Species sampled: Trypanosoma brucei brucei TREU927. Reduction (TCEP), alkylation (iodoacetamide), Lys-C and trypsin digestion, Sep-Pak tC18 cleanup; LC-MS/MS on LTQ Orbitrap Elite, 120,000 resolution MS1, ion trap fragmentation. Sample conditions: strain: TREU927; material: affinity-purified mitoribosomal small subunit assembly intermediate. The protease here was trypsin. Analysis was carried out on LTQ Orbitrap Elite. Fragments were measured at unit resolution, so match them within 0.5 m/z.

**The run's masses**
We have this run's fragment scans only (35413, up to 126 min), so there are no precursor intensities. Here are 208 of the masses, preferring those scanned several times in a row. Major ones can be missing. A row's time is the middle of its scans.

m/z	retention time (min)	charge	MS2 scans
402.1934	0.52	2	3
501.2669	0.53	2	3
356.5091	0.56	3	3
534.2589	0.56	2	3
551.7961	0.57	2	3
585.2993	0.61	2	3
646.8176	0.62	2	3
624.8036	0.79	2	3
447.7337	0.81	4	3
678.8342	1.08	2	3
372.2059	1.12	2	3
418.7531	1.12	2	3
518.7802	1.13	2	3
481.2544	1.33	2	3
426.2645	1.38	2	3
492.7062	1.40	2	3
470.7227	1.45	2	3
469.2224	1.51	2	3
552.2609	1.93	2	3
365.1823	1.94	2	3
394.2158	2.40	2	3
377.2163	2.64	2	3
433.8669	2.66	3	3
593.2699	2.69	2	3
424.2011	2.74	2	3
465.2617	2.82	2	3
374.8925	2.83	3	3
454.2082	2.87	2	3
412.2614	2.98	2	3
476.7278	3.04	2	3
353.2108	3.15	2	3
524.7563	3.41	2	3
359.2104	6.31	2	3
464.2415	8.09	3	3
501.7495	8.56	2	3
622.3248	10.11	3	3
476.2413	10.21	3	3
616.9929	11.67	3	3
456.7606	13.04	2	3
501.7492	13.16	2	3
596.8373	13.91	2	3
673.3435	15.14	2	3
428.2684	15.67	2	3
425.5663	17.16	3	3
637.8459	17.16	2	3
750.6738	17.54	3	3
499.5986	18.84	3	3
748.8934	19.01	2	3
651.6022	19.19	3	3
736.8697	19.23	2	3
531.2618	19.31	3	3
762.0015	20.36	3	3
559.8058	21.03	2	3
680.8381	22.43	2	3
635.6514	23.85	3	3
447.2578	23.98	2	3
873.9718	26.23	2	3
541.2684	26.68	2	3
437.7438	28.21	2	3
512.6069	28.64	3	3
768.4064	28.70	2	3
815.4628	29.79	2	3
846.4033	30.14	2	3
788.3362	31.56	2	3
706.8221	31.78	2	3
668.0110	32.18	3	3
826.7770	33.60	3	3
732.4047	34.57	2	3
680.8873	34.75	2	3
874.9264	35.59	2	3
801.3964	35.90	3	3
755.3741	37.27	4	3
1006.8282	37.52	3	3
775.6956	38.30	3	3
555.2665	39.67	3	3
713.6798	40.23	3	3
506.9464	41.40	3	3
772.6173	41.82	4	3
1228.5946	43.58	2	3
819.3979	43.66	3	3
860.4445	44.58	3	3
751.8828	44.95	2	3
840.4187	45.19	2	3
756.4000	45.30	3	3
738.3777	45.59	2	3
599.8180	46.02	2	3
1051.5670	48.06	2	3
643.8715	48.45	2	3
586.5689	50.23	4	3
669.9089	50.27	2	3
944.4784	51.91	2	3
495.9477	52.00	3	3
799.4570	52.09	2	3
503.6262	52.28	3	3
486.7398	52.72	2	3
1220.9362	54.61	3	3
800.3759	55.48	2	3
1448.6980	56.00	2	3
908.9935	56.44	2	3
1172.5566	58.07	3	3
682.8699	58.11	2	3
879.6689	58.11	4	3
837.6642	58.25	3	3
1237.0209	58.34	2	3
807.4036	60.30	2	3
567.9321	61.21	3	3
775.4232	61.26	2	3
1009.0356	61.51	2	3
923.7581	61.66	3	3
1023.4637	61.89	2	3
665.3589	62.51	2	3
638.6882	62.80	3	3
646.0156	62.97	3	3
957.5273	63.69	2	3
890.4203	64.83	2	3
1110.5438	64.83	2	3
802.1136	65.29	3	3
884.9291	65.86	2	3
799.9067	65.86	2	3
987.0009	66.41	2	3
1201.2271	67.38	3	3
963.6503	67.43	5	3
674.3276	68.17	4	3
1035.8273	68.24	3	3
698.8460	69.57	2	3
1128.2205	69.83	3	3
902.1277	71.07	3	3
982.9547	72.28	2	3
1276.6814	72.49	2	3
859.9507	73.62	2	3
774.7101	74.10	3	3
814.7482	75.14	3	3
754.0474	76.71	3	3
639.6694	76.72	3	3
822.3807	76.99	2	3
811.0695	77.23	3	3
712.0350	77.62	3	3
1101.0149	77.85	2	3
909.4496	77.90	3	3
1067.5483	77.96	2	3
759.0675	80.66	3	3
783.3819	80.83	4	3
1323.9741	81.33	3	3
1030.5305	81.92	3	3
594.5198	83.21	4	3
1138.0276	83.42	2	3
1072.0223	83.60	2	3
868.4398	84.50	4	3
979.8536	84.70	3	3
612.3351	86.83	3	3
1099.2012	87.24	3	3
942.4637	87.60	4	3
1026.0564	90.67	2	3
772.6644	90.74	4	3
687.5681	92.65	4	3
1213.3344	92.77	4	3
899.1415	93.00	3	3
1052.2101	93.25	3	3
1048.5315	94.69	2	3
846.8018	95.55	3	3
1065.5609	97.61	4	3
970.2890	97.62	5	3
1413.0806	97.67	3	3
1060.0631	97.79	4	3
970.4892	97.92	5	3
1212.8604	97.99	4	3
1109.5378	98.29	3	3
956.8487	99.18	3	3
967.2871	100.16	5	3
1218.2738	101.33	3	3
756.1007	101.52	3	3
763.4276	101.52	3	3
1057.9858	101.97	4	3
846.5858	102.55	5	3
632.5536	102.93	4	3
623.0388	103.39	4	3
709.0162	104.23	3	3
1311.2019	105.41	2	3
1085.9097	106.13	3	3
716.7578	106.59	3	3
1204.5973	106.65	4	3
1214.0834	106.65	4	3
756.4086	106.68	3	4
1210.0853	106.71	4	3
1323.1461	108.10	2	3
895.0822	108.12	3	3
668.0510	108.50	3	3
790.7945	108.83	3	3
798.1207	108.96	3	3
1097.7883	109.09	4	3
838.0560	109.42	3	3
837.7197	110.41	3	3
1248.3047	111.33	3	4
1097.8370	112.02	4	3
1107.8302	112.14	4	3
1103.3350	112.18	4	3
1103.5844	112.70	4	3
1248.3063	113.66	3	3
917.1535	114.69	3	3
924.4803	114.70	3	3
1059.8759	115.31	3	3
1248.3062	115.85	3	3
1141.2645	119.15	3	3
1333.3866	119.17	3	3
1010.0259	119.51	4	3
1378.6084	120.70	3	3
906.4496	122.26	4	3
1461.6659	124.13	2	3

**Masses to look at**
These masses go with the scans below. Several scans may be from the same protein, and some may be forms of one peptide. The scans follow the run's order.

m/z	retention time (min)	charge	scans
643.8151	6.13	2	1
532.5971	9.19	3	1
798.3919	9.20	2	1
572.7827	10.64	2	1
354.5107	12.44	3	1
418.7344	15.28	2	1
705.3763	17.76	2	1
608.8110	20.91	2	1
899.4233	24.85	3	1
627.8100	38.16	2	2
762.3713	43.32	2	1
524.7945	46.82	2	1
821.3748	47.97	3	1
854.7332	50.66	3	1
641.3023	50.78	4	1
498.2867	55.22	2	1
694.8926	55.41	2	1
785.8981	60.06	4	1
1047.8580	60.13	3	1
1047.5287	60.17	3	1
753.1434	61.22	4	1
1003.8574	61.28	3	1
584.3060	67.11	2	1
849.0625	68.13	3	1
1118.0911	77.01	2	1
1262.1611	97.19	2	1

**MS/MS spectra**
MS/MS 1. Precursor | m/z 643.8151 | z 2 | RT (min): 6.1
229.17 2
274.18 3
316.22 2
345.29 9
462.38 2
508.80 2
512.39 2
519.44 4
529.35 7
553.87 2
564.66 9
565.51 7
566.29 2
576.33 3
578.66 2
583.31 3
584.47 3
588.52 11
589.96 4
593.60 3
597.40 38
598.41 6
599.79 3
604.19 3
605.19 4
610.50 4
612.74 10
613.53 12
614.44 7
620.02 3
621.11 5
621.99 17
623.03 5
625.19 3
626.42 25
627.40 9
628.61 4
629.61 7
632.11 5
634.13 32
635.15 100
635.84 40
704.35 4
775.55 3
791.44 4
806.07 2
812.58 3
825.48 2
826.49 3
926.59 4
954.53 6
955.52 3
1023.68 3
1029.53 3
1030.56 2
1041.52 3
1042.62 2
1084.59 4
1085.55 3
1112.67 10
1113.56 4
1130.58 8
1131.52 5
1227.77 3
Explained peaks: nothing assigned
ID: unidentified

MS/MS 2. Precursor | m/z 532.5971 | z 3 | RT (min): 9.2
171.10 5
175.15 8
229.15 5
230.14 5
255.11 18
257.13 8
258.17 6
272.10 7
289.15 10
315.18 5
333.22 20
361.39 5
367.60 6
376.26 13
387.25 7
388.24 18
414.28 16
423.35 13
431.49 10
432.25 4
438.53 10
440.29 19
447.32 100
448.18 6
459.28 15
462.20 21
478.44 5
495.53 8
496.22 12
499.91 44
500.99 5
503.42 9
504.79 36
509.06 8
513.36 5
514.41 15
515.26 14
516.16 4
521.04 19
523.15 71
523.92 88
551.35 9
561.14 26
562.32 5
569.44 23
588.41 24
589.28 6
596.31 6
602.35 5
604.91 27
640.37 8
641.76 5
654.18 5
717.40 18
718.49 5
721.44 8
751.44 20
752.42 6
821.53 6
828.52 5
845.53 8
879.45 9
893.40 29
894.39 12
Explained peaks: 175.15 (y1 +R); 289.15 (y2 +N); 388.24 (y3 +V); 459.28 (y4 +A); 588.41 (y5 +E); 717.40 (y6 +E); 845.53 (y7 +Q); 423.35 (y7^2+); 499.91 (y13^3+); 751.44 (b7); 376.26 (b7^2+); 879.45 (b8 +Q); 440.29 (b8^2+); 504.79 (b9^2+ +E); 569.44 (b10^2+ +E); 604.91 (b11^2+ +A); 414.28 (y7-18^2+); 431.49 (b8-18^2+); 496.22 (b9-17^2+ or b9-18^2+); 589.28 (y5 isotope); 718.49 (y6 isotope); 752.42 (b7 isotope)
ID: VGHTDLQQEEAVNR
Estimated probability: 99%
From: EngB-type G domain-containing protein (Tb11.01.8760, Q380Y8)

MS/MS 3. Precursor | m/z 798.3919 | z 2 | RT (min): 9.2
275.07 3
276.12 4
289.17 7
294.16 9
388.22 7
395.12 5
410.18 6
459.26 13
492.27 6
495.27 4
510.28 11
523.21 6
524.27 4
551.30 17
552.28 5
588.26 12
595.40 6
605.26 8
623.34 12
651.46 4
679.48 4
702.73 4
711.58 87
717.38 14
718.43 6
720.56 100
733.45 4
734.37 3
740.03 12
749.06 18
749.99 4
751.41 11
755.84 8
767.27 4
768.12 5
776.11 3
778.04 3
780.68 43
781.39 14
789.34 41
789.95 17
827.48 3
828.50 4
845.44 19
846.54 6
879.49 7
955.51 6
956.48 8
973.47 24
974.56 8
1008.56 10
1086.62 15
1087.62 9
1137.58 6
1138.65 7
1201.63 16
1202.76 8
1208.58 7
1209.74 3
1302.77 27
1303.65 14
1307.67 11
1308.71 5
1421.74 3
The same neutral mass as scan 2, in a different charge state and at about the same time. The peaks in common include that scan's b7, b8, y2, y3, y4, y5, y6 and y7.
Explained peaks: 289.17 (y2 +NR); 388.22 (y3 +V); 459.26 (y4 +A); 588.26 (y5 +E); 717.38 (y6 +E); 845.44 (y7 +Q); 973.47 (y8 +Q); 1086.62 (y9 +L); 1201.63 (y10 +D); 1302.77 (y11 +T); 720.56 (y12^2+ +H); 749.06 (y13^2+ +G); 294.16 (b3 +VGH); 395.12 (b4 +T); 510.28 (b5 +D); 623.34 (b6 +L); 751.41 (b7 +Q); 879.49 (b8 +Q); 1008.56 (b9 +E); 1137.58 (b10 +E); 1208.58 (b11 +A); 1307.67 (b12 +V); 827.48 (y7-18); 828.50 (y7-17); 955.51 (y8-18); 956.48 (y8-17); 740.03 (y13-18^2+); 276.12 (b3-18); 492.27 (b5-18); 605.26 (b6-18); 733.45 (b7-18); 595.40 (a6); 711.58 (b13^2+ or y12-18^2+); 789.34 (prec-18^2+); 718.43 (y6 isotope); 846.54 (y7 isotope); 974.56 (y8 isotope); 1087.62 (y9 isotope); 1202.76 (y10 isotope); 1209.74 (b11 isotope); 1303.65 (y11 isotope); 1308.71 (b12 isotope)
ID: VGHTDLQQEEAVNR
Estimated probability: 99%
From: EngB-type G domain-containing protein (Tb11.01.8760, Q380Y8)

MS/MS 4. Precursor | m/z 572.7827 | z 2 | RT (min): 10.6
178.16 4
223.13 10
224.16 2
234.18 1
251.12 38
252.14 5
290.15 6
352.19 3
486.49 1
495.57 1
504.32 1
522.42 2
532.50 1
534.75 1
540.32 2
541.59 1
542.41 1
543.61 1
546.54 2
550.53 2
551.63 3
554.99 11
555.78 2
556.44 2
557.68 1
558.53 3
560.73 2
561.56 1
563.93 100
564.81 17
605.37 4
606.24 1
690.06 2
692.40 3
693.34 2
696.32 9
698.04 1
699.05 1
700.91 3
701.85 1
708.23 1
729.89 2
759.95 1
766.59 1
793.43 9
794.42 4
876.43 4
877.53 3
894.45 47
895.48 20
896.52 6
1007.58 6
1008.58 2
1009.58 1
Explained peaks: 605.37 (y5); 692.40 (y6 +S); 793.43 (y7 +T); 894.45 (y8 +T); 1007.58 (y9 +L); 251.12 (b2 +HL); 352.19 (b3 +T); 540.32 (b5 +TS); 876.43 (y8-18); 522.42 (b5-18); 223.13 (a2); 563.93 (prec-18^2+); 606.24 (y5 isotope); 693.34 (y6 isotope); 794.42 (y7 isotope); 895.48 (y8 isotope); 1008.58 (y9 isotope)
ID: HLTTSPMAMR
Estimated probability: 99%
From: EngB-type G domain-containing protein (Tb11.01.8760, Q380Y8)

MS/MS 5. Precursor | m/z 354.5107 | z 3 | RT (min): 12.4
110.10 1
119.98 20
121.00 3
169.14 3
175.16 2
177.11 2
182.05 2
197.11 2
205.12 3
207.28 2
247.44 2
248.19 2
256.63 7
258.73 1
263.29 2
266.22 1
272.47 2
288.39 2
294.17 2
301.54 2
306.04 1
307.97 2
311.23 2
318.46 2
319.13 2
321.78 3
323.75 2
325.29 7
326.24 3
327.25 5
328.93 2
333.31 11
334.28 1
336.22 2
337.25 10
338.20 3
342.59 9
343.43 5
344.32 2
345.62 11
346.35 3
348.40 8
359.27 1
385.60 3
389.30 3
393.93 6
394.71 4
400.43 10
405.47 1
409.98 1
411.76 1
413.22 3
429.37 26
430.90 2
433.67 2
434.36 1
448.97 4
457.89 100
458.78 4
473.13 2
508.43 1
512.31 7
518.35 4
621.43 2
Explained peaks: 389.30 (y3 +TIR); 518.35 (y4 +E); 325.29 (y5^2+ +M); 429.37 (y7^2+ +AH); 457.89 (y8^2+ +G); 205.12 (b2 +FG); 413.22 (b4 +AH); 337.25 (b6^2+ +ME); 177.11 (a2); 248.19 (a3); 119.98 (immonium F)
ID: FGAHMETIR
Estimated probability: 99%
From: EngB-type G domain-containing protein (Tb11.01.8760, Q380Y8)

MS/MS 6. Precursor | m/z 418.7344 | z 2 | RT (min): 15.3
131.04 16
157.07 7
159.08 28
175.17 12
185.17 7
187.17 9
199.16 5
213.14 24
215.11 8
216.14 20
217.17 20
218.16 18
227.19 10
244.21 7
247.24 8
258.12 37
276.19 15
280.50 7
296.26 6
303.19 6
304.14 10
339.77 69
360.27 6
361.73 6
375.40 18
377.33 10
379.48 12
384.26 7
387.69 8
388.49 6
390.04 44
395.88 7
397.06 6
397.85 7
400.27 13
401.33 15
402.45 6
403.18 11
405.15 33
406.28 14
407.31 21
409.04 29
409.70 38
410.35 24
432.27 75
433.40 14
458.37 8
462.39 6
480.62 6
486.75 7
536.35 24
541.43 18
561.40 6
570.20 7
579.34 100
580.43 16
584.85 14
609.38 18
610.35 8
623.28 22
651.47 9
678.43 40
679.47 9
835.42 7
Explained peaks: 175.17 (y1 +R); 276.19 (y2 +T); 432.27 (y4 +GV); 579.34 (y5 +F); 678.43 (y6 +V); 339.77 (y6^2+); 159.08 (b2 +SA); 258.12 (b3 +V); 405.15 (b4 +F); 462.39 (b5 +G); 157.07 (y1-18); 131.04 (a2); 375.40 (y3 or y7^2+); 409.70 (prec-18^2+); 433.40 (y4 isotope); 580.43 (y5 isotope); 679.47 (y6 isotope)
ID: SAVFGVTR
Estimated probability: 99%
From: EngB-type G domain-containing protein (Tb11.01.8760, Q380Y8)

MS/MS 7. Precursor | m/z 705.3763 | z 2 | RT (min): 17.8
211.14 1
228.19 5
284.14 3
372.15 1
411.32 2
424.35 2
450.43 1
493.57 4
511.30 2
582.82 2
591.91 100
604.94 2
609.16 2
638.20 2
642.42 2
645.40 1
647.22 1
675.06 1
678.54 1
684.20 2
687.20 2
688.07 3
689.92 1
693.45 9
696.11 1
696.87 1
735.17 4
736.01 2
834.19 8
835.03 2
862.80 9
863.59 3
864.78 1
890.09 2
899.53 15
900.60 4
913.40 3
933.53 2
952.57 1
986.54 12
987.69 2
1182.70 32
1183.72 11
Explained peaks: 899.53 (y8); 986.54 (y9 +S); 1182.70 (y11 +PV); 591.91 (y11^2+); 228.19 (b2 +VQ); 511.30 (b5 +PVS); 900.60 (y8 isotope); 987.69 (y9 isotope); 1183.72 (y11 isotope)
ID: VQPVSPC[+57.0215]PSPTIK
Estimated probability: 90%
From: EngB-type G domain-containing protein (Tb11.01.8760, Q380Y8)

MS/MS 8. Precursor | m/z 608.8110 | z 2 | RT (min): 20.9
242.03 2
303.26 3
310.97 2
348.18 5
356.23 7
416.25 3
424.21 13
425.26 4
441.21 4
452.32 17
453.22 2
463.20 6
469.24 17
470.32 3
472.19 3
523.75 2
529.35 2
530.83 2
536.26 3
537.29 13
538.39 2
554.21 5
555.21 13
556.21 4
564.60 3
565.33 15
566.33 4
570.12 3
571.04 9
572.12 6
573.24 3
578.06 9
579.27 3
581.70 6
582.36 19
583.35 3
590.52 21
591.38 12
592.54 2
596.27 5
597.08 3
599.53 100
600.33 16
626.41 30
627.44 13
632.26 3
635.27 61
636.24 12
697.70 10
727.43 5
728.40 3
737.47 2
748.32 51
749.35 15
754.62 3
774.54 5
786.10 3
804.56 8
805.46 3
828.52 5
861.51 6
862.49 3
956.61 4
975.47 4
Explained peaks: 348.18 (y4); 463.20 (y5 +D); 635.27 (y7 +GD); 748.32 (y8 +I); 861.51 (y9 +L); 975.47 (y10 +N); 523.75 (y11^2+ +A); 356.23 (b4); 469.24 (b5 +L); 582.36 (b6 +I); 452.32 (b5-17); 565.33 (b6-17); 737.47 (b8-17); 441.21 (a5); 599.53 (prec-18^2+); 453.22 (b5-17 isotope); 470.32 (b5 isotope); 566.33 (b6-17 isotope); 583.35 (b6 isotope); 636.24 (y7 isotope); 749.35 (y8 isotope); 862.49 (y9 isotope)
ID: LGANLIGDDGGSK
Estimated probability: 99%
From: EngB-type G domain-containing protein (Tb11.01.8760, Q380Y8)

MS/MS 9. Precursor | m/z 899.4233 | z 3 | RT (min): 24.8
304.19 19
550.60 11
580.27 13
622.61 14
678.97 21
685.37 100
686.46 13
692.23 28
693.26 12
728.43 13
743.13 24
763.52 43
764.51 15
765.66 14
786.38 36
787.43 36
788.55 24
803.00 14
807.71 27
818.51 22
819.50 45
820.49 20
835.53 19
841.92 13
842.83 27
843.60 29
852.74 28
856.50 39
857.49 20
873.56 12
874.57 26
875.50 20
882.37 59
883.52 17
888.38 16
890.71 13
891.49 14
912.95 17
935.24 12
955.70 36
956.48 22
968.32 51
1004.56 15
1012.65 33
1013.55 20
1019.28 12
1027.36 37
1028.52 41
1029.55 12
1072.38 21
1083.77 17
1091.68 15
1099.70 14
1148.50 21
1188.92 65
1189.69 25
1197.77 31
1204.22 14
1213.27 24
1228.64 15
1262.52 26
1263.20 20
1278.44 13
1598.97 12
Explained peaks: 1012.65 (y10); 1083.77 (y11 +A); 1028.52 (y21^2+); 1072.38 (y22^2+ +S); 304.19 (b3 +SSE); 807.71 (b16^2+); 842.83 (b17^2+ +A); 891.49 (b18^2+ +P); 955.70 (b20^2+ +GA); 882.37 (b18-18^2+); 1013.55 (y10 isotope)
ID: SSEHLSC[+57.0215]KPTGSLGGDAPGAPPFSPSR
Estimated probability: 65%
Other candidates: other (confidence 35%)
From: EngB-type G domain-containing protein (Tb11.01.8760, Q380Y8), if the peptide is right

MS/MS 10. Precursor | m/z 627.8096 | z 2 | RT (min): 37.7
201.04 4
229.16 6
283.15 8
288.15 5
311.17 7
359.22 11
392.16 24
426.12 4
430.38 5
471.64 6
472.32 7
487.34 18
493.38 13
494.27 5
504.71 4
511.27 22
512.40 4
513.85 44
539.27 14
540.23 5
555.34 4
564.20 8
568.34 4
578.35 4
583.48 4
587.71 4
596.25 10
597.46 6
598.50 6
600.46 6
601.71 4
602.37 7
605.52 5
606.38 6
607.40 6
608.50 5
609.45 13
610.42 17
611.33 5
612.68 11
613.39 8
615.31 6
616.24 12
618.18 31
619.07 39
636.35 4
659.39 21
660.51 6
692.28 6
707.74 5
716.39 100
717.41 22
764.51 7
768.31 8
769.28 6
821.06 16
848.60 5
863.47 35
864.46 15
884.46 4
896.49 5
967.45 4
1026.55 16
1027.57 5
Explained peaks: 288.15 (y2 +LR); 359.22 (y3 +A); 430.38 (y4 +A); 487.34 (y5 +G); 602.37 (y6 +D); 659.39 (y7 +G); 716.39 (y8 +G); 863.47 (y9 +F); 1026.55 (y10 +Y); 513.85 (y10^2+); 229.16 (b2 +LD); 392.16 (b3 +Y); 539.27 (b4 +F); 596.25 (b5 +G); 768.31 (b7 +GD); 896.49 (b9 +GA); 967.45 (b10 +A); 578.35 (b5-18); 511.27 (a4); 568.34 (a5); 619.07 (prec-18^2+); 540.23 (b4 isotope); 660.51 (y7 isotope); 717.41 (y8 isotope); 864.46 (y9 isotope); 1027.57 (y10 isotope)
ID: LDYFGGDGAALR
Estimated probability: 99%
From: EngB-type G domain-containing protein (Tb11.01.8760, Q380Y8)

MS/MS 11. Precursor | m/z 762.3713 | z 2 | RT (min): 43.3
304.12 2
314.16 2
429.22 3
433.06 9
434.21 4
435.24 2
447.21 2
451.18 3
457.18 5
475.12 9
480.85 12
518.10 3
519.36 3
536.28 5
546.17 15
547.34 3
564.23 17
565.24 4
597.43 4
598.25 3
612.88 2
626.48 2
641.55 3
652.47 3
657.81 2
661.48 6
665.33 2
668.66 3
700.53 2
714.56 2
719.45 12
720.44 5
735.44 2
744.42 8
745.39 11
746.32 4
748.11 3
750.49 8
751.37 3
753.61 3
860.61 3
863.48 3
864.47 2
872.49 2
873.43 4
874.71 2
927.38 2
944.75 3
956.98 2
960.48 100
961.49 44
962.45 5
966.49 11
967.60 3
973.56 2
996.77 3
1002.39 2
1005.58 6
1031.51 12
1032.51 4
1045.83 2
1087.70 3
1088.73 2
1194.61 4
Explained peaks: 665.33 (y5); 863.48 (y7 +PT); 960.48 (y8 +P); 480.85 (y8^2+); 1031.51 (y9 +A); 1194.61 (y10 +Y); 564.23 (b5); 475.12 (b4-18); 546.17 (b5-18); 536.28 (a5); 547.34 (b5-18 isotope); 565.24 (b5 isotope); 864.47 (y7 isotope); 961.49 (y8 isotope); 1032.51 (y9 isotope)
ID: ELSYAPPTFDEVR
Estimated probability: 99%
From: EngB-type G domain-containing protein (Tb11.01.8760, Q380Y8)

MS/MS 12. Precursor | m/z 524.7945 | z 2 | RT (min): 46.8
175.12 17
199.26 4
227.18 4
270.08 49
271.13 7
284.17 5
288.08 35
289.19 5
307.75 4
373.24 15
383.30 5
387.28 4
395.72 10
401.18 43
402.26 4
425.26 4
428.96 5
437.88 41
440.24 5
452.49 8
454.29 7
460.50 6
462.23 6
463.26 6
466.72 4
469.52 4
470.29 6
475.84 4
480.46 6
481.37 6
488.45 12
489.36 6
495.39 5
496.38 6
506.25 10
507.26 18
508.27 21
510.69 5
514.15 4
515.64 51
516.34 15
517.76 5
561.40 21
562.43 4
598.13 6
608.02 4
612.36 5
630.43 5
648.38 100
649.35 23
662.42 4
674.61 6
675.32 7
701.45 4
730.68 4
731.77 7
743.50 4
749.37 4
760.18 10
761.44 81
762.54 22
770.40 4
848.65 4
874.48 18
Explained peaks: 561.40 (y4); 648.38 (y5 +S); 761.44 (y6 +I); 437.88 (y7^2+ +I); 488.45 (b5); 470.29 (b5-18); 373.24 (a4); 175.12 (b2 or y1); 270.08 (b3-18 or y2-18); 288.08 (b3 or y2); 401.18 (y3 or b4); 874.48 (y7 or b8); 515.64 (prec-18^2+); 562.43 (y4 isotope); 649.35 (y5 isotope); 762.54 (y6 isotope)
ID: SSIISC[+57.0215]LLR
Estimated probability: 99%
From: EngB-type G domain-containing protein (Tb11.01.8760, Q380Y8)

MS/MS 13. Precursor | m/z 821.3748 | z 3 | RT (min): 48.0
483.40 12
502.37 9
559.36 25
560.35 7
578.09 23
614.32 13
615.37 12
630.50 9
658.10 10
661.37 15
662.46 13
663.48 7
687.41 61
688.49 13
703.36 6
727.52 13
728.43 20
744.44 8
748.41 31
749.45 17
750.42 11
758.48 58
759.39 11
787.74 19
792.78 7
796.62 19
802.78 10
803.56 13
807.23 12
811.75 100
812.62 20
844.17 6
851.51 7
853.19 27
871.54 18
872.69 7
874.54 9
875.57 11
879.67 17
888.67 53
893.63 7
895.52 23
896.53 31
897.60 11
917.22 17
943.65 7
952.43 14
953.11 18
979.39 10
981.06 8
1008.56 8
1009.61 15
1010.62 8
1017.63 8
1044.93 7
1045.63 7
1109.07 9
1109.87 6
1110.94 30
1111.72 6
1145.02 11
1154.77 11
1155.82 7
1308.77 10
Explained peaks: 502.37 (y4); 559.36 (y5 +G); 630.50 (y6 +A); 687.41 (y7 +G); 758.48 (y8 +A); 871.54 (y9 +L); 1154.77 (y11 +PW); 578.09 (y11^2+); 658.10 (y12^2+ +C[+57.0215]); 1017.63 (b9); 1308.77 (b11 +MC[+57.0215]); 703.36 (b12^2+ +P); 796.62 (b13^2+ +W); 853.19 (b14^2+ +L); 888.67 (b15^2+ +A); 917.22 (b16^2+ +G); 952.43 (b17^2+ +A); 981.06 (b18^2+ +G); 1044.93 (b19^2+ +Q); 1109.07 (b20^2+ +Q); 879.67 (b15-18^2+); 943.65 (b17-18^2+); 560.35 (y5 isotope); 688.49 (y7 isotope); 759.39 (y8 isotope); 872.69 (y9 isotope); 1155.82 (y11 isotope)
ID: SLHMQAEGYMC[+57.0215]PWLAGAGQQAR
Estimated probability: 99%
From: EngB-type G domain-containing protein (Tb11.01.8760, Q380Y8)

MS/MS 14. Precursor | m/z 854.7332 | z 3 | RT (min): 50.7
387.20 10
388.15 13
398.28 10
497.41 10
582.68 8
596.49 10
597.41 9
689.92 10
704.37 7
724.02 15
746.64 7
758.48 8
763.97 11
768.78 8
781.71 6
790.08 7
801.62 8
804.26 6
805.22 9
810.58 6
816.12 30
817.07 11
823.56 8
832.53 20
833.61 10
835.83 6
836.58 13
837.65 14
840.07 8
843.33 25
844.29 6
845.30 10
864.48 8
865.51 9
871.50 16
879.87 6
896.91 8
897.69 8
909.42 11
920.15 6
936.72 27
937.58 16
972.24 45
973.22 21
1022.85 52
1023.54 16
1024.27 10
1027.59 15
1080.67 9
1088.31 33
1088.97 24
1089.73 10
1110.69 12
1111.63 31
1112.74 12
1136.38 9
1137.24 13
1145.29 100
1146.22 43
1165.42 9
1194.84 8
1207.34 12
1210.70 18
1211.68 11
Explained peaks: 387.20 (y3 +LVR); 704.37 (y6 +TTD); 864.48 (y7 +C[+57.0215]); 1027.59 (y8 +Y); 582.68 (y9^2+ +H); 689.92 (y11^2+ +IT); 816.12 (y13^2+ +HD); 879.87 (y14^2+ +Q); 936.72 (y15^2+ +L); 972.24 (y16^2+ +A); 1022.85 (y17^2+ +T); 1088.31 (y18^2+ +M); 801.62 (y20^3+ +IN); 388.15 (b3 +C[+57.0215]IN); 804.26 (b7); 1194.84 (b20^2+); 763.97 (y19^3+ or b19^3+); 1145.29 (y19^2+ or b19^2+)
ID: C[+57.0215]INMTALQHDITHYC[+57.0215]TTDLVR
Estimated probability: 99%
From: EngB-type G domain-containing protein (Tb11.01.8760, Q380Y8)

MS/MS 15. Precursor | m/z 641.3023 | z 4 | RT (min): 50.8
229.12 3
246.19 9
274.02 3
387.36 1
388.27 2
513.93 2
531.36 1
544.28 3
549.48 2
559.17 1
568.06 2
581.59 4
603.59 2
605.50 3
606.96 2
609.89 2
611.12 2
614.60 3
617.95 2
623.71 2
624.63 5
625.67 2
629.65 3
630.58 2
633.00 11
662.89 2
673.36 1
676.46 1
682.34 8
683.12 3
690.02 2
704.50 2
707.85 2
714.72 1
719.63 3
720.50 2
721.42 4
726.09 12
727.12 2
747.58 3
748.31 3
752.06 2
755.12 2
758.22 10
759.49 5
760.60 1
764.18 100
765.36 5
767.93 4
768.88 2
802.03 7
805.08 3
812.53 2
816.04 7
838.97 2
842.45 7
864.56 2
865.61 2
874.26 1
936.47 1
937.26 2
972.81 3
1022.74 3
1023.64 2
Explained peaks: 864.56 (y7); 633.00 (y10^2+ +THY); 747.58 (y12^2+ +DI); 816.04 (y13^2+ +H); 682.34 (y17^3+); 246.19 (a2); 726.09 (b18^3+ or y18^3+); 865.61 (y7 isotope)
ID: C[+57.0215]INMTALQHDITHYC[+57.0215]TTDLVR
Estimated probability: 99%
From: EngB-type G domain-containing protein (Tb11.01.8760, Q380Y8)

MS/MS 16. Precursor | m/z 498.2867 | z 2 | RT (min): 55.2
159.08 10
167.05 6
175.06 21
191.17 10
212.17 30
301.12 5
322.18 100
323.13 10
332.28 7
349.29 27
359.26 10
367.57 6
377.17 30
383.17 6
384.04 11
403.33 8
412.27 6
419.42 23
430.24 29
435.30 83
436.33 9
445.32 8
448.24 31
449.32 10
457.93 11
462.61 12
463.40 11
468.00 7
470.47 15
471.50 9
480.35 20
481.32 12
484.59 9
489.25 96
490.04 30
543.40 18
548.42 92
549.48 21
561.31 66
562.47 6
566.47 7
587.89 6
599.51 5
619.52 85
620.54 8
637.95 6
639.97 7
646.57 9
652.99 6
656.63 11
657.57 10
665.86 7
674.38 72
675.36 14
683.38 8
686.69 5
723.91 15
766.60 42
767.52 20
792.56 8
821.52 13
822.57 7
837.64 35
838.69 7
Explained peaks: 175.06 (y1 +R); 322.18 (y2 +F); 435.30 (y3 +L); 548.42 (y4 +I); 619.52 (y5 +A); 766.60 (y6 +F); 384.04 (y6^2+); 837.64 (y7 +A); 419.42 (y7^2+); 159.08 (b2 +AS); 377.17 (b4 +AF); 448.24 (b5 +A); 561.31 (b6 +I); 674.38 (b7 +L); 821.52 (b8 +F); 212.17 (b3-18); 359.26 (b4-18); 430.24 (b5-18); 543.40 (b6-18); 489.25 (prec-18^2+); 436.33 (y3 isotope); 449.32 (b5 isotope); 549.48 (y4 isotope); 562.47 (b6 isotope); 620.54 (y5 isotope); 675.36 (b7 isotope); 767.52 (y6 isotope); 822.57 (b8 isotope); 838.69 (y7 isotope)
ID: ASAFAILFR
Estimated probability: 99%
From: EngB-type G domain-containing protein (Tb11.01.8760, Q380Y8)

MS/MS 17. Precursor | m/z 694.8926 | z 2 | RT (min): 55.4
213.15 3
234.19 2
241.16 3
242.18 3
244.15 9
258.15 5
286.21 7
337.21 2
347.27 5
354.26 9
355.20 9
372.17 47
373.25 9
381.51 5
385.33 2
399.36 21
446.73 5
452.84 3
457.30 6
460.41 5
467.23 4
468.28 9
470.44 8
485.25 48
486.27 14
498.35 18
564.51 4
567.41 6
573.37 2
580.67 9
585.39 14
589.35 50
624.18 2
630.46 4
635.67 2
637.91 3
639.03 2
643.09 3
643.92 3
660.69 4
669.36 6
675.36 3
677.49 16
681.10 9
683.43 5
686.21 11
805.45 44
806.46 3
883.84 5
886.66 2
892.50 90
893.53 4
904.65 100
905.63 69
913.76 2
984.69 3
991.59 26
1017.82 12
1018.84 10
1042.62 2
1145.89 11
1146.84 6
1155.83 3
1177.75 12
Explained peaks: 234.19 (y2 +SK); 347.27 (y3 +I); 460.41 (y4 +I); 904.65 (y8); 452.84 (y8^2+); 1017.82 (y9 +I); 1145.89 (y10 +Q); 637.91 (y11^2+ +E); 244.15 (b2 +NE); 372.17 (b3 +Q); 485.25 (b4 +I); 1042.62 (b9); 1155.83 (b10 +I); 886.66 (y8-18); 354.26 (b3-18); 355.20 (b3-17); 467.23 (b4-18); 468.28 (b4-17); 457.30 (a4); 686.21 (prec-18^2+); 373.25 (b3 isotope); 486.27 (b4 isotope); 905.63 (y8 isotope); 1018.84 (y9 isotope); 1146.84 (y10 isotope)
ID: NEQIPFSIIISK
Estimated probability: 99%
From: EngB-type G domain-containing protein (Tb11.01.8760, Q380Y8)

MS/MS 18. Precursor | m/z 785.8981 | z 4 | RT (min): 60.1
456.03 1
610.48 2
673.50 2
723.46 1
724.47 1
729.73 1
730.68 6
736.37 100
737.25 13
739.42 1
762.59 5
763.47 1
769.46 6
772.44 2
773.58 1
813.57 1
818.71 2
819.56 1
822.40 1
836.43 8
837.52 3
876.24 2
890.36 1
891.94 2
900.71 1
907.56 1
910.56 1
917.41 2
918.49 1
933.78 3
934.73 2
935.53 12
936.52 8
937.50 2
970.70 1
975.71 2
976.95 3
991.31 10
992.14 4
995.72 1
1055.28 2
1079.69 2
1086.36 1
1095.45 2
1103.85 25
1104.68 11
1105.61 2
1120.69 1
Explained peaks: 762.59 (y13^2+); 933.78 (y16^2+ +DNL); 991.31 (y17^2+ +D); 1103.85 (y19^2+ +PQ); 736.37 (y19^3+); 836.43 (b7); 935.53 (b8 +V); 917.41 (b8-18); 837.52 (b7 isotope); 918.49 (b8-18 isotope); 936.52 (b8 isotope)
ID: YPVESFIVPQDDNLSLQHFVSLHQEAK
Estimated probability: 90%
From: EngB-type G domain-containing protein (Tb11.01.8760, Q380Y8)

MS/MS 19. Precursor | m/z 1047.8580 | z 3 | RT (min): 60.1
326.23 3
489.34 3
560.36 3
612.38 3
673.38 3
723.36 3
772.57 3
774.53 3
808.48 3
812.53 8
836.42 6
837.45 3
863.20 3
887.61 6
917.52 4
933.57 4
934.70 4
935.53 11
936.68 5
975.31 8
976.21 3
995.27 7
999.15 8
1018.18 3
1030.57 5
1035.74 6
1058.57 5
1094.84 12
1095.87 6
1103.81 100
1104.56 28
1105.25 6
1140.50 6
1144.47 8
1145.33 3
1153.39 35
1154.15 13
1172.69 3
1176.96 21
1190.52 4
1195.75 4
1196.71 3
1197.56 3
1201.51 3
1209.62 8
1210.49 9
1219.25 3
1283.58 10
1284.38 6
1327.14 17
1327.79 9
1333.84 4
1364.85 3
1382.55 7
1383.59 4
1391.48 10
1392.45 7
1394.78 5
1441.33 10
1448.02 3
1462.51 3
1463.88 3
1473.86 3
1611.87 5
Explained peaks: 612.38 (y5); 812.53 (y7 +SL); 1058.57 (y9 +FV); 1195.75 (y10 +H); 1103.81 (y19^2+); 1153.39 (y20^2+ +V); 1210.49 (y21^2+ +I); 1283.58 (y22^2+ +F); 1327.14 (y23^2+ +S); 1391.48 (y24^2+ +E); 1441.33 (y25^2+ +V); 489.34 (b4); 723.36 (b6 +SF); 836.42 (b7 +I); 935.53 (b8 +V); 917.52 (b8-18); 837.45 (b7 isotope); 936.68 (b8 isotope); 1196.71 (y10 isotope)
ID: YPVESFIVPQDDN[+0.9840]LSLQHFVSLHQEAK
Estimated probability: 45%
Other candidates: YPVESFIVPQ[+0.9840]DDNLSLQHFVSLHQEAK (confidence 25%); YPVESFIVPQDDNLSLQ[+0.9840]HFVSLHQEAK (confidence 15%); other (confidence 15%)
From: EngB-type G domain-containing protein (Tb11.01.8760, Q380Y8)

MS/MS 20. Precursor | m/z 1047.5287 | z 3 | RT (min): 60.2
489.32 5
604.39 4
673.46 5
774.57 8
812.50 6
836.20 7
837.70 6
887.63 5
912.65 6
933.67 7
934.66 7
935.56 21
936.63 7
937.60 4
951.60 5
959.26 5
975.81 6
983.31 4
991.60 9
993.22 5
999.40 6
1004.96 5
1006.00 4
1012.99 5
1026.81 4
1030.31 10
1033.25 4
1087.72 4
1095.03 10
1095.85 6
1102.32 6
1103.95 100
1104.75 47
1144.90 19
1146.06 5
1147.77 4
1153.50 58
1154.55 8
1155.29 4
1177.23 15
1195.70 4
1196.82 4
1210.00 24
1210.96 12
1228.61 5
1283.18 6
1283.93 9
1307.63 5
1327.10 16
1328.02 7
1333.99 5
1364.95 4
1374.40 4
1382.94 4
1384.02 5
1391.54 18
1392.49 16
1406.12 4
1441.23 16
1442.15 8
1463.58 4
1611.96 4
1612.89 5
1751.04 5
Same neutral mass as scan 18, in a different charge state and at about the same time. Recurring here: that scan's b8, y16^2+ and y19^2+.
Explained peaks: 812.50 (y7); 1195.70 (y10 +HFV); 1751.04 (y15); 933.67 (y16^2+ +D); 1103.95 (y19^2+ +PQD); 1153.50 (y20^2+ +V); 1210.00 (y21^2+ +I); 1283.18 (y22^2+ +F); 1327.10 (y23^2+ +S); 1391.54 (y24^2+ +E); 1441.23 (y25^2+ +V); 489.32 (b4); 935.56 (b8); 1144.90 (y20-17^2+); 1095.03 (y19-17^2+ or y19-18^2+); 936.63 (b8 isotope)
ID: YPVESFIVPQDDNLSLQHFVSLHQEAK
Estimated probability: 90%
From: EngB-type G domain-containing protein (Tb11.01.8760, Q380Y8)

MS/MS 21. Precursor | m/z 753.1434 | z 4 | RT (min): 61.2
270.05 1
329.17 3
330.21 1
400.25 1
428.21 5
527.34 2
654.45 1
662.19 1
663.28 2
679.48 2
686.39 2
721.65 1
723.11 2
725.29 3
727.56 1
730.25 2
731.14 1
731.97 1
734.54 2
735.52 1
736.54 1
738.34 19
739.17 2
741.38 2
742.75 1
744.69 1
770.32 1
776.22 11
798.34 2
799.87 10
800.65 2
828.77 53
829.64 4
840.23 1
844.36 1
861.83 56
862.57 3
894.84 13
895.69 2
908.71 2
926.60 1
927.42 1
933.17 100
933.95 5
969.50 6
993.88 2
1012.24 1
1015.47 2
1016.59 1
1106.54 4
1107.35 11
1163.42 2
Explained peaks: 908.71 (y16^2+); 1106.54 (y20^2+); 738.34 (y20^3+); 776.22 (y21^3+ +L); 799.87 (y22^3+ +A); 828.77 (y23^3+ +S); 861.83 (y24^3+ +V); 894.84 (y25^3+ +V); 933.17 (y26^3+ +D); 329.17 (b3 +NVD); 428.21 (b4 +V); 527.34 (b5 +V)
ID: NVDVVSALPEGLHSFPEVC[+57.0215]FIGKPNVGK
Estimated probability: 90%
From: EngB-type G domain-containing protein (Tb11.01.8760, Q380Y8)

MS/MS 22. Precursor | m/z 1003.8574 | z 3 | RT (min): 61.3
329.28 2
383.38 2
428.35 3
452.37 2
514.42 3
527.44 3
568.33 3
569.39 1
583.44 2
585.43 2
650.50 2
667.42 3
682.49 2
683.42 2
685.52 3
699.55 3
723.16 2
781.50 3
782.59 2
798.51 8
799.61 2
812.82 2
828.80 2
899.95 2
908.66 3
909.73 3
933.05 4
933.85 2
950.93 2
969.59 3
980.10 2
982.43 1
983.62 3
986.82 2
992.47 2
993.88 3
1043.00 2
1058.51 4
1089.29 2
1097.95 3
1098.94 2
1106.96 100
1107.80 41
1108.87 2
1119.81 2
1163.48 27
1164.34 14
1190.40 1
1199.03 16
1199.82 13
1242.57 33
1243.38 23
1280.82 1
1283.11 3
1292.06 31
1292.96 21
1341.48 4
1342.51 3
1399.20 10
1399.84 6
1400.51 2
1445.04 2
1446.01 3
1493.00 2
The same neutral mass as scan 21, in a different charge state and at about the same time. Recurring here: that scan's b3, b4, b5, y16^2+, y20^2+ and y26^3+.
Explained peaks: 514.42 (y5); 699.55 (y7 +GK); 723.16 (y13^2+); 908.66 (y16^2+ +HSF); 993.88 (y18^2+ +GL); 1106.96 (y20^2+ +PE); 1163.48 (y21^2+ +L); 1199.03 (y22^2+ +A); 1242.57 (y23^2+ +S); 1292.06 (y24^2+ +V); 1341.48 (y25^2+ +V); 1399.20 (y26^2+ +D); 933.05 (y26^3+); 329.28 (b3 +NVD); 428.35 (b4 +V); 527.44 (b5 +V); 685.52 (b7 +SA); 798.51 (b8 +L); 682.49 (y7-17); 667.42 (b7-18); 781.50 (b8-17); 799.61 (b8 isotope)
ID: NVDVVSALPEGLHSFPEVC[+57.0215]FIGKPNVGK
Estimated probability: 99%
From: EngB-type G domain-containing protein (Tb11.01.8760, Q380Y8)

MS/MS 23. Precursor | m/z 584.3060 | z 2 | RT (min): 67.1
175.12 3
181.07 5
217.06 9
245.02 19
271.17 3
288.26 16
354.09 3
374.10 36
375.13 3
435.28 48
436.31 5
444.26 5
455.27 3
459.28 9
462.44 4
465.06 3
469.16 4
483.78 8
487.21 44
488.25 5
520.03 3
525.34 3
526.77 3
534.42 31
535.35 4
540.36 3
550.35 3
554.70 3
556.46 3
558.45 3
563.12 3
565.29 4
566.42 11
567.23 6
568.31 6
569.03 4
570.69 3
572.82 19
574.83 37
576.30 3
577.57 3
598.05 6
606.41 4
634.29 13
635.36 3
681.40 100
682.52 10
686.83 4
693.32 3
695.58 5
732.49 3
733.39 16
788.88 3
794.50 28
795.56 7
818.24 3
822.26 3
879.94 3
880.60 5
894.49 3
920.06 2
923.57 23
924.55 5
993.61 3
Explained peaks: 175.12 (y1 +R); 288.26 (y2 +L); 435.28 (y3 +F); 534.42 (y4 +V); 681.40 (y5 +F); 794.50 (y6 +I); 923.57 (y7 +E); 526.77 (y8^2+ +E); 245.02 (b2 +DE); 374.10 (b3 +E); 487.21 (b4 +I); 634.29 (b5 +F); 733.39 (b6 +V); 993.61 (b8 +FL); 271.17 (y2-17); 469.16 (b4-18); 217.06 (a2); 459.28 (a4); 574.83 (prec-18^2+); 375.13 (b3 isotope); 436.31 (y3 isotope); 488.25 (b4 isotope); 535.35 (y4 isotope); 635.36 (b5 isotope); 682.52 (y5 isotope); 795.56 (y6 isotope); 924.55 (y7 isotope)
ID: DEEIFVFLR
Estimated probability: 99%
From: EngB-type G domain-containing protein (Tb11.01.8760, Q380Y8)

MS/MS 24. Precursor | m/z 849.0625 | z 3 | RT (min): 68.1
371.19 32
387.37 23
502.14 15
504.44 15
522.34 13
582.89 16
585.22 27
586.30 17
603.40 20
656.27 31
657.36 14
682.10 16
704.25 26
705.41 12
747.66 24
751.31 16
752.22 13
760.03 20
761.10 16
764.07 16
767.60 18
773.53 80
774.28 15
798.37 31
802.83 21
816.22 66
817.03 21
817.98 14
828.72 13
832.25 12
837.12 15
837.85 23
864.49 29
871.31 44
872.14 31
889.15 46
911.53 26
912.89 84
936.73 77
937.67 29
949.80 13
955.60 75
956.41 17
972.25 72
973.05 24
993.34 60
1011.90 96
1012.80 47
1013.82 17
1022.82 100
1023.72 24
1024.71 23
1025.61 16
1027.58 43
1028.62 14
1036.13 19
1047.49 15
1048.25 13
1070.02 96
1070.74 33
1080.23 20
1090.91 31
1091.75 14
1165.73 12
Compared with scan 14, this peptide measures about 17.01 Da lighter. The peaks in common include scan 14's y3, y6, y7, y8, y9^2+, y13^2+ and y15^2+. Shifted by that mass: scan 14's b3 to 371.19.
Explained peaks: 387.37 (y3 +LVR); 603.40 (y5 +TD); 704.25 (y6 +T); 864.49 (y7 +C[+57.0215]); 1027.58 (y8 +Y); 582.89 (y9^2+ +H); 747.66 (y12^2+ +DIT); 816.22 (y13^2+ +H); 936.73 (y15^2+ +LQ); 371.19 (b3 +C[+57.0215]IN[-17.0265]); 502.14 (b4 +M); 760.03 (b13^2+); 1080.23 (b18^2+); 656.27 (b6-18); 972.25 (y16^2+ or b16^2+); 1022.82 (y17^2+ or b17^2+); 657.36 (b6-18 isotope); 705.41 (y6 isotope); 1028.62 (y8 isotope)
ID: C[+57.0215]IN[-17.0265]MTALQHDITHYC[+57.0215]TTDLVR
Estimated probability: 70%
Other candidates: other (confidence 30%)
From: EngB-type G domain-containing protein (Tb11.01.8760, Q380Y8), if the peptide is right

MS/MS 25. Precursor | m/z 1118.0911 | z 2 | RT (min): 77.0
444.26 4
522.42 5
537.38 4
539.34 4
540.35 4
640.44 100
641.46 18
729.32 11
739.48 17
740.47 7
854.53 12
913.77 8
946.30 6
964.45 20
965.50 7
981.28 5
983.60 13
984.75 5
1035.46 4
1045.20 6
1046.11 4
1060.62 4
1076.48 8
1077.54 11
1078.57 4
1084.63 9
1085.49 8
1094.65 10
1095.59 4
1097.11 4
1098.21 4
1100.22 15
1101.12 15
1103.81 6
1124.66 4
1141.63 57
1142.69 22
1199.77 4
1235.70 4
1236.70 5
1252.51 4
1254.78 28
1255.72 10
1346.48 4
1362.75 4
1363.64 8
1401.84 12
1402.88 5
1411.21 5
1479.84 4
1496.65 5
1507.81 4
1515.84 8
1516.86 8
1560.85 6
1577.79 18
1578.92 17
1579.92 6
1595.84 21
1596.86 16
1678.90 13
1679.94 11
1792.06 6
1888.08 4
Explained peaks: 640.44 (y6); 739.48 (y7 +V); 854.53 (y8 +D); 983.60 (y9 +E); 1084.63 (y10 +T); 1141.63 (y11 +G); 1254.78 (y12 +L); 1401.84 (y13 +F); 1515.84 (y14 +N); 1678.90 (y15 +Y); 1792.06 (y16 +I); 1094.65 (b9); 1252.51 (b11 +GT); 1496.65 (b13 +ED); 1595.84 (b14 +V); 1124.66 (y11-17); 1236.70 (y12-18); 1045.20 (y19-18^2+); 539.34 (b5-18); 540.35 (b5-17); 964.45 (b8-17); 1076.48 (b9-18); 1077.54 (b9-17); 1235.70 (b11-17); 1363.64 (b12-18); 1577.79 (b14-18); 1888.08 (b17-17); 641.46 (y6 isotope); 740.47 (y7 isotope); 984.75 (y9 isotope); 1078.57 (b9-17 isotope); 1095.59 (b9 isotope); 1142.69 (y11 isotope); 1255.72 (y12 isotope); 1402.88 (y13 isotope); 1516.86 (y14 isotope); 1578.92 (b14-18 isotope); 1596.86 (b14 isotope); 1679.94 (y15 isotope)
ID: QVESIYNFLGTEDVPVLGVR
Estimated probability: 99%
From: EngB-type G domain-containing protein (Tb11.01.8760, Q380Y8)

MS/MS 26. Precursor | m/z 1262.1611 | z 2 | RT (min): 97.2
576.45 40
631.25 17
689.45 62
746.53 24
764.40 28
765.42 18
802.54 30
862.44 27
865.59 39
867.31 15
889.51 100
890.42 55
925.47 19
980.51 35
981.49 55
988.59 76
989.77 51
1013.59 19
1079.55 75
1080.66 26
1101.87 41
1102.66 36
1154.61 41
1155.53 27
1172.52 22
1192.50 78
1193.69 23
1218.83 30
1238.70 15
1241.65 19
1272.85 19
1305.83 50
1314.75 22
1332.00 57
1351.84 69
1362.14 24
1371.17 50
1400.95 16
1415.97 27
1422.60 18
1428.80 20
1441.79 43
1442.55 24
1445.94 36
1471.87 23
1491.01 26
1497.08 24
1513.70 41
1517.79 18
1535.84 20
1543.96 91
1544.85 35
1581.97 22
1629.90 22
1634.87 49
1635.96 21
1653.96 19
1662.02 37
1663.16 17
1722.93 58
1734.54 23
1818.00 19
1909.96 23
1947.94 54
Explained peaks: 764.40 (y7); 865.59 (y8 +T); 980.51 (y9 +D); 1079.55 (y10 +V); 1192.50 (y11 +L); 1305.83 (y12 +L); 1662.02 (y16); 862.44 (b7); 1218.83 (b11); 1332.00 (b12 +L); 1543.96 (b14 +LV); 1400.95 (y13-18); 1471.87 (y14-18); 1314.75 (b12-17); 746.53 (b6-17 or y7-18); 1080.66 (y10 isotope); 1193.69 (y11 isotope); 1544.85 (b14 isotope); 1663.16 (y16 isotope)
ID: LLQFFNVGDALLLVDTPGYGGWK
Estimated probability: 90%
From: EngB-type G domain-containing protein (Tb11.01.8760, Q380Y8)

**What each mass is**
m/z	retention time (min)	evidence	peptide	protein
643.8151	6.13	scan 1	not assigned	-
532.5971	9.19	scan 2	VGHTDLQQEEAVNR	EngB-type G domain-containing protein (Q380Y8)
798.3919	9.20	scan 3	VGHTDLQQEEAVNR	EngB-type G domain-containing protein (Q380Y8)
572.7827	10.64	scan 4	HLTTSPMAMR	EngB-type G domain-containing protein (Q380Y8)
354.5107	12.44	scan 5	FGAHMETIR	EngB-type G domain-containing protein (Q380Y8)
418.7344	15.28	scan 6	SAVFGVTR	EngB-type G domain-containing protein (Q380Y8)
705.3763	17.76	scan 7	VQPVSPC[+57.0215]PSPTIK	EngB-type G domain-containing protein (Q380Y8)
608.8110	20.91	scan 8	LGANLIGDDGGSK	EngB-type G domain-containing protein (Q380Y8)
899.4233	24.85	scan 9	SSEHLSC[+57.0215]KPTGSLGGDAPGAPPFSPSR (uncertain)	EngB-type G domain-containing protein (Q380Y8), if the peptide is right
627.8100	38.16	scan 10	LDYFGGDGAALR	EngB-type G domain-containing protein (Q380Y8)
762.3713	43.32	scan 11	ELSYAPPTFDEVR	EngB-type G domain-containing protein (Q380Y8)
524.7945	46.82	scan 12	SSIISC[+57.0215]LLR	EngB-type G domain-containing protein (Q380Y8)
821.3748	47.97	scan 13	SLHMQAEGYMC[+57.0215]PWLAGAGQQAR	EngB-type G domain-containing protein (Q380Y8)
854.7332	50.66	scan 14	C[+57.0215]INMTALQHDITHYC[+57.0215]TTDLVR	EngB-type G domain-containing protein (Q380Y8)
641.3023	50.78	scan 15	C[+57.0215]INMTALQHDITHYC[+57.0215]TTDLVR	EngB-type G domain-containing protein (Q380Y8)
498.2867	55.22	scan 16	ASAFAILFR	EngB-type G domain-containing protein (Q380Y8)
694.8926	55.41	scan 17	NEQIPFSIIISK	EngB-type G domain-containing protein (Q380Y8)
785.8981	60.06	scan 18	YPVESFIVPQDDNLSLQHFVSLHQEAK	EngB-type G domain-containing protein (Q380Y8)
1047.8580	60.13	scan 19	YPVESFIVPQDDN[+0.9840]LSLQHFVSLHQEAK (site uncertain)	EngB-type G domain-containing protein (Q380Y8)
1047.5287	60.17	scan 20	YPVESFIVPQDDNLSLQHFVSLHQEAK	EngB-type G domain-containing protein (Q380Y8)
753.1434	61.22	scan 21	NVDVVSALPEGLHSFPEVC[+57.0215]FIGKPNVGK	EngB-type G domain-containing protein (Q380Y8)
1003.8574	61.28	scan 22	NVDVVSALPEGLHSFPEVC[+57.0215]FIGKPNVGK	EngB-type G domain-containing protein (Q380Y8)
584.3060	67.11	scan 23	DEEIFVFLR	EngB-type G domain-containing protein (Q380Y8)
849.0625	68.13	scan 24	C[+57.0215]IN[-17.0265]MTALQHDITHYC[+57.0215]TTDLVR (uncertain)	EngB-type G domain-containing protein (Q380Y8), if the peptide is right
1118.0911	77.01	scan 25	QVESIYNFLGTEDVPVLGVR	EngB-type G domain-containing protein (Q380Y8)
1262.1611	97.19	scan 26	LLQFFNVGDALLLVDTPGYGGWK	EngB-type G domain-containing protein (Q380Y8)

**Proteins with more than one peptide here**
- Scans 2, 3, 4, 5, 6, 7, 8, 10, 11, 12, 13, 14, 15, 16, 17, 18, 19, 20, 21, 22, 23, 25 and 26: 18 peptides of EngB-type G domain-containing protein (Tb11.01.8760, Q380Y8). These scans cover residues 62-98, 114-136, 148-156, 183-215, 217-236, 245-265, 276-288, 294-320, 323-332, 339-351, 419-445, 475-483 and 582-611 of its 655 residues. Scans 9 and 24 may belong here too.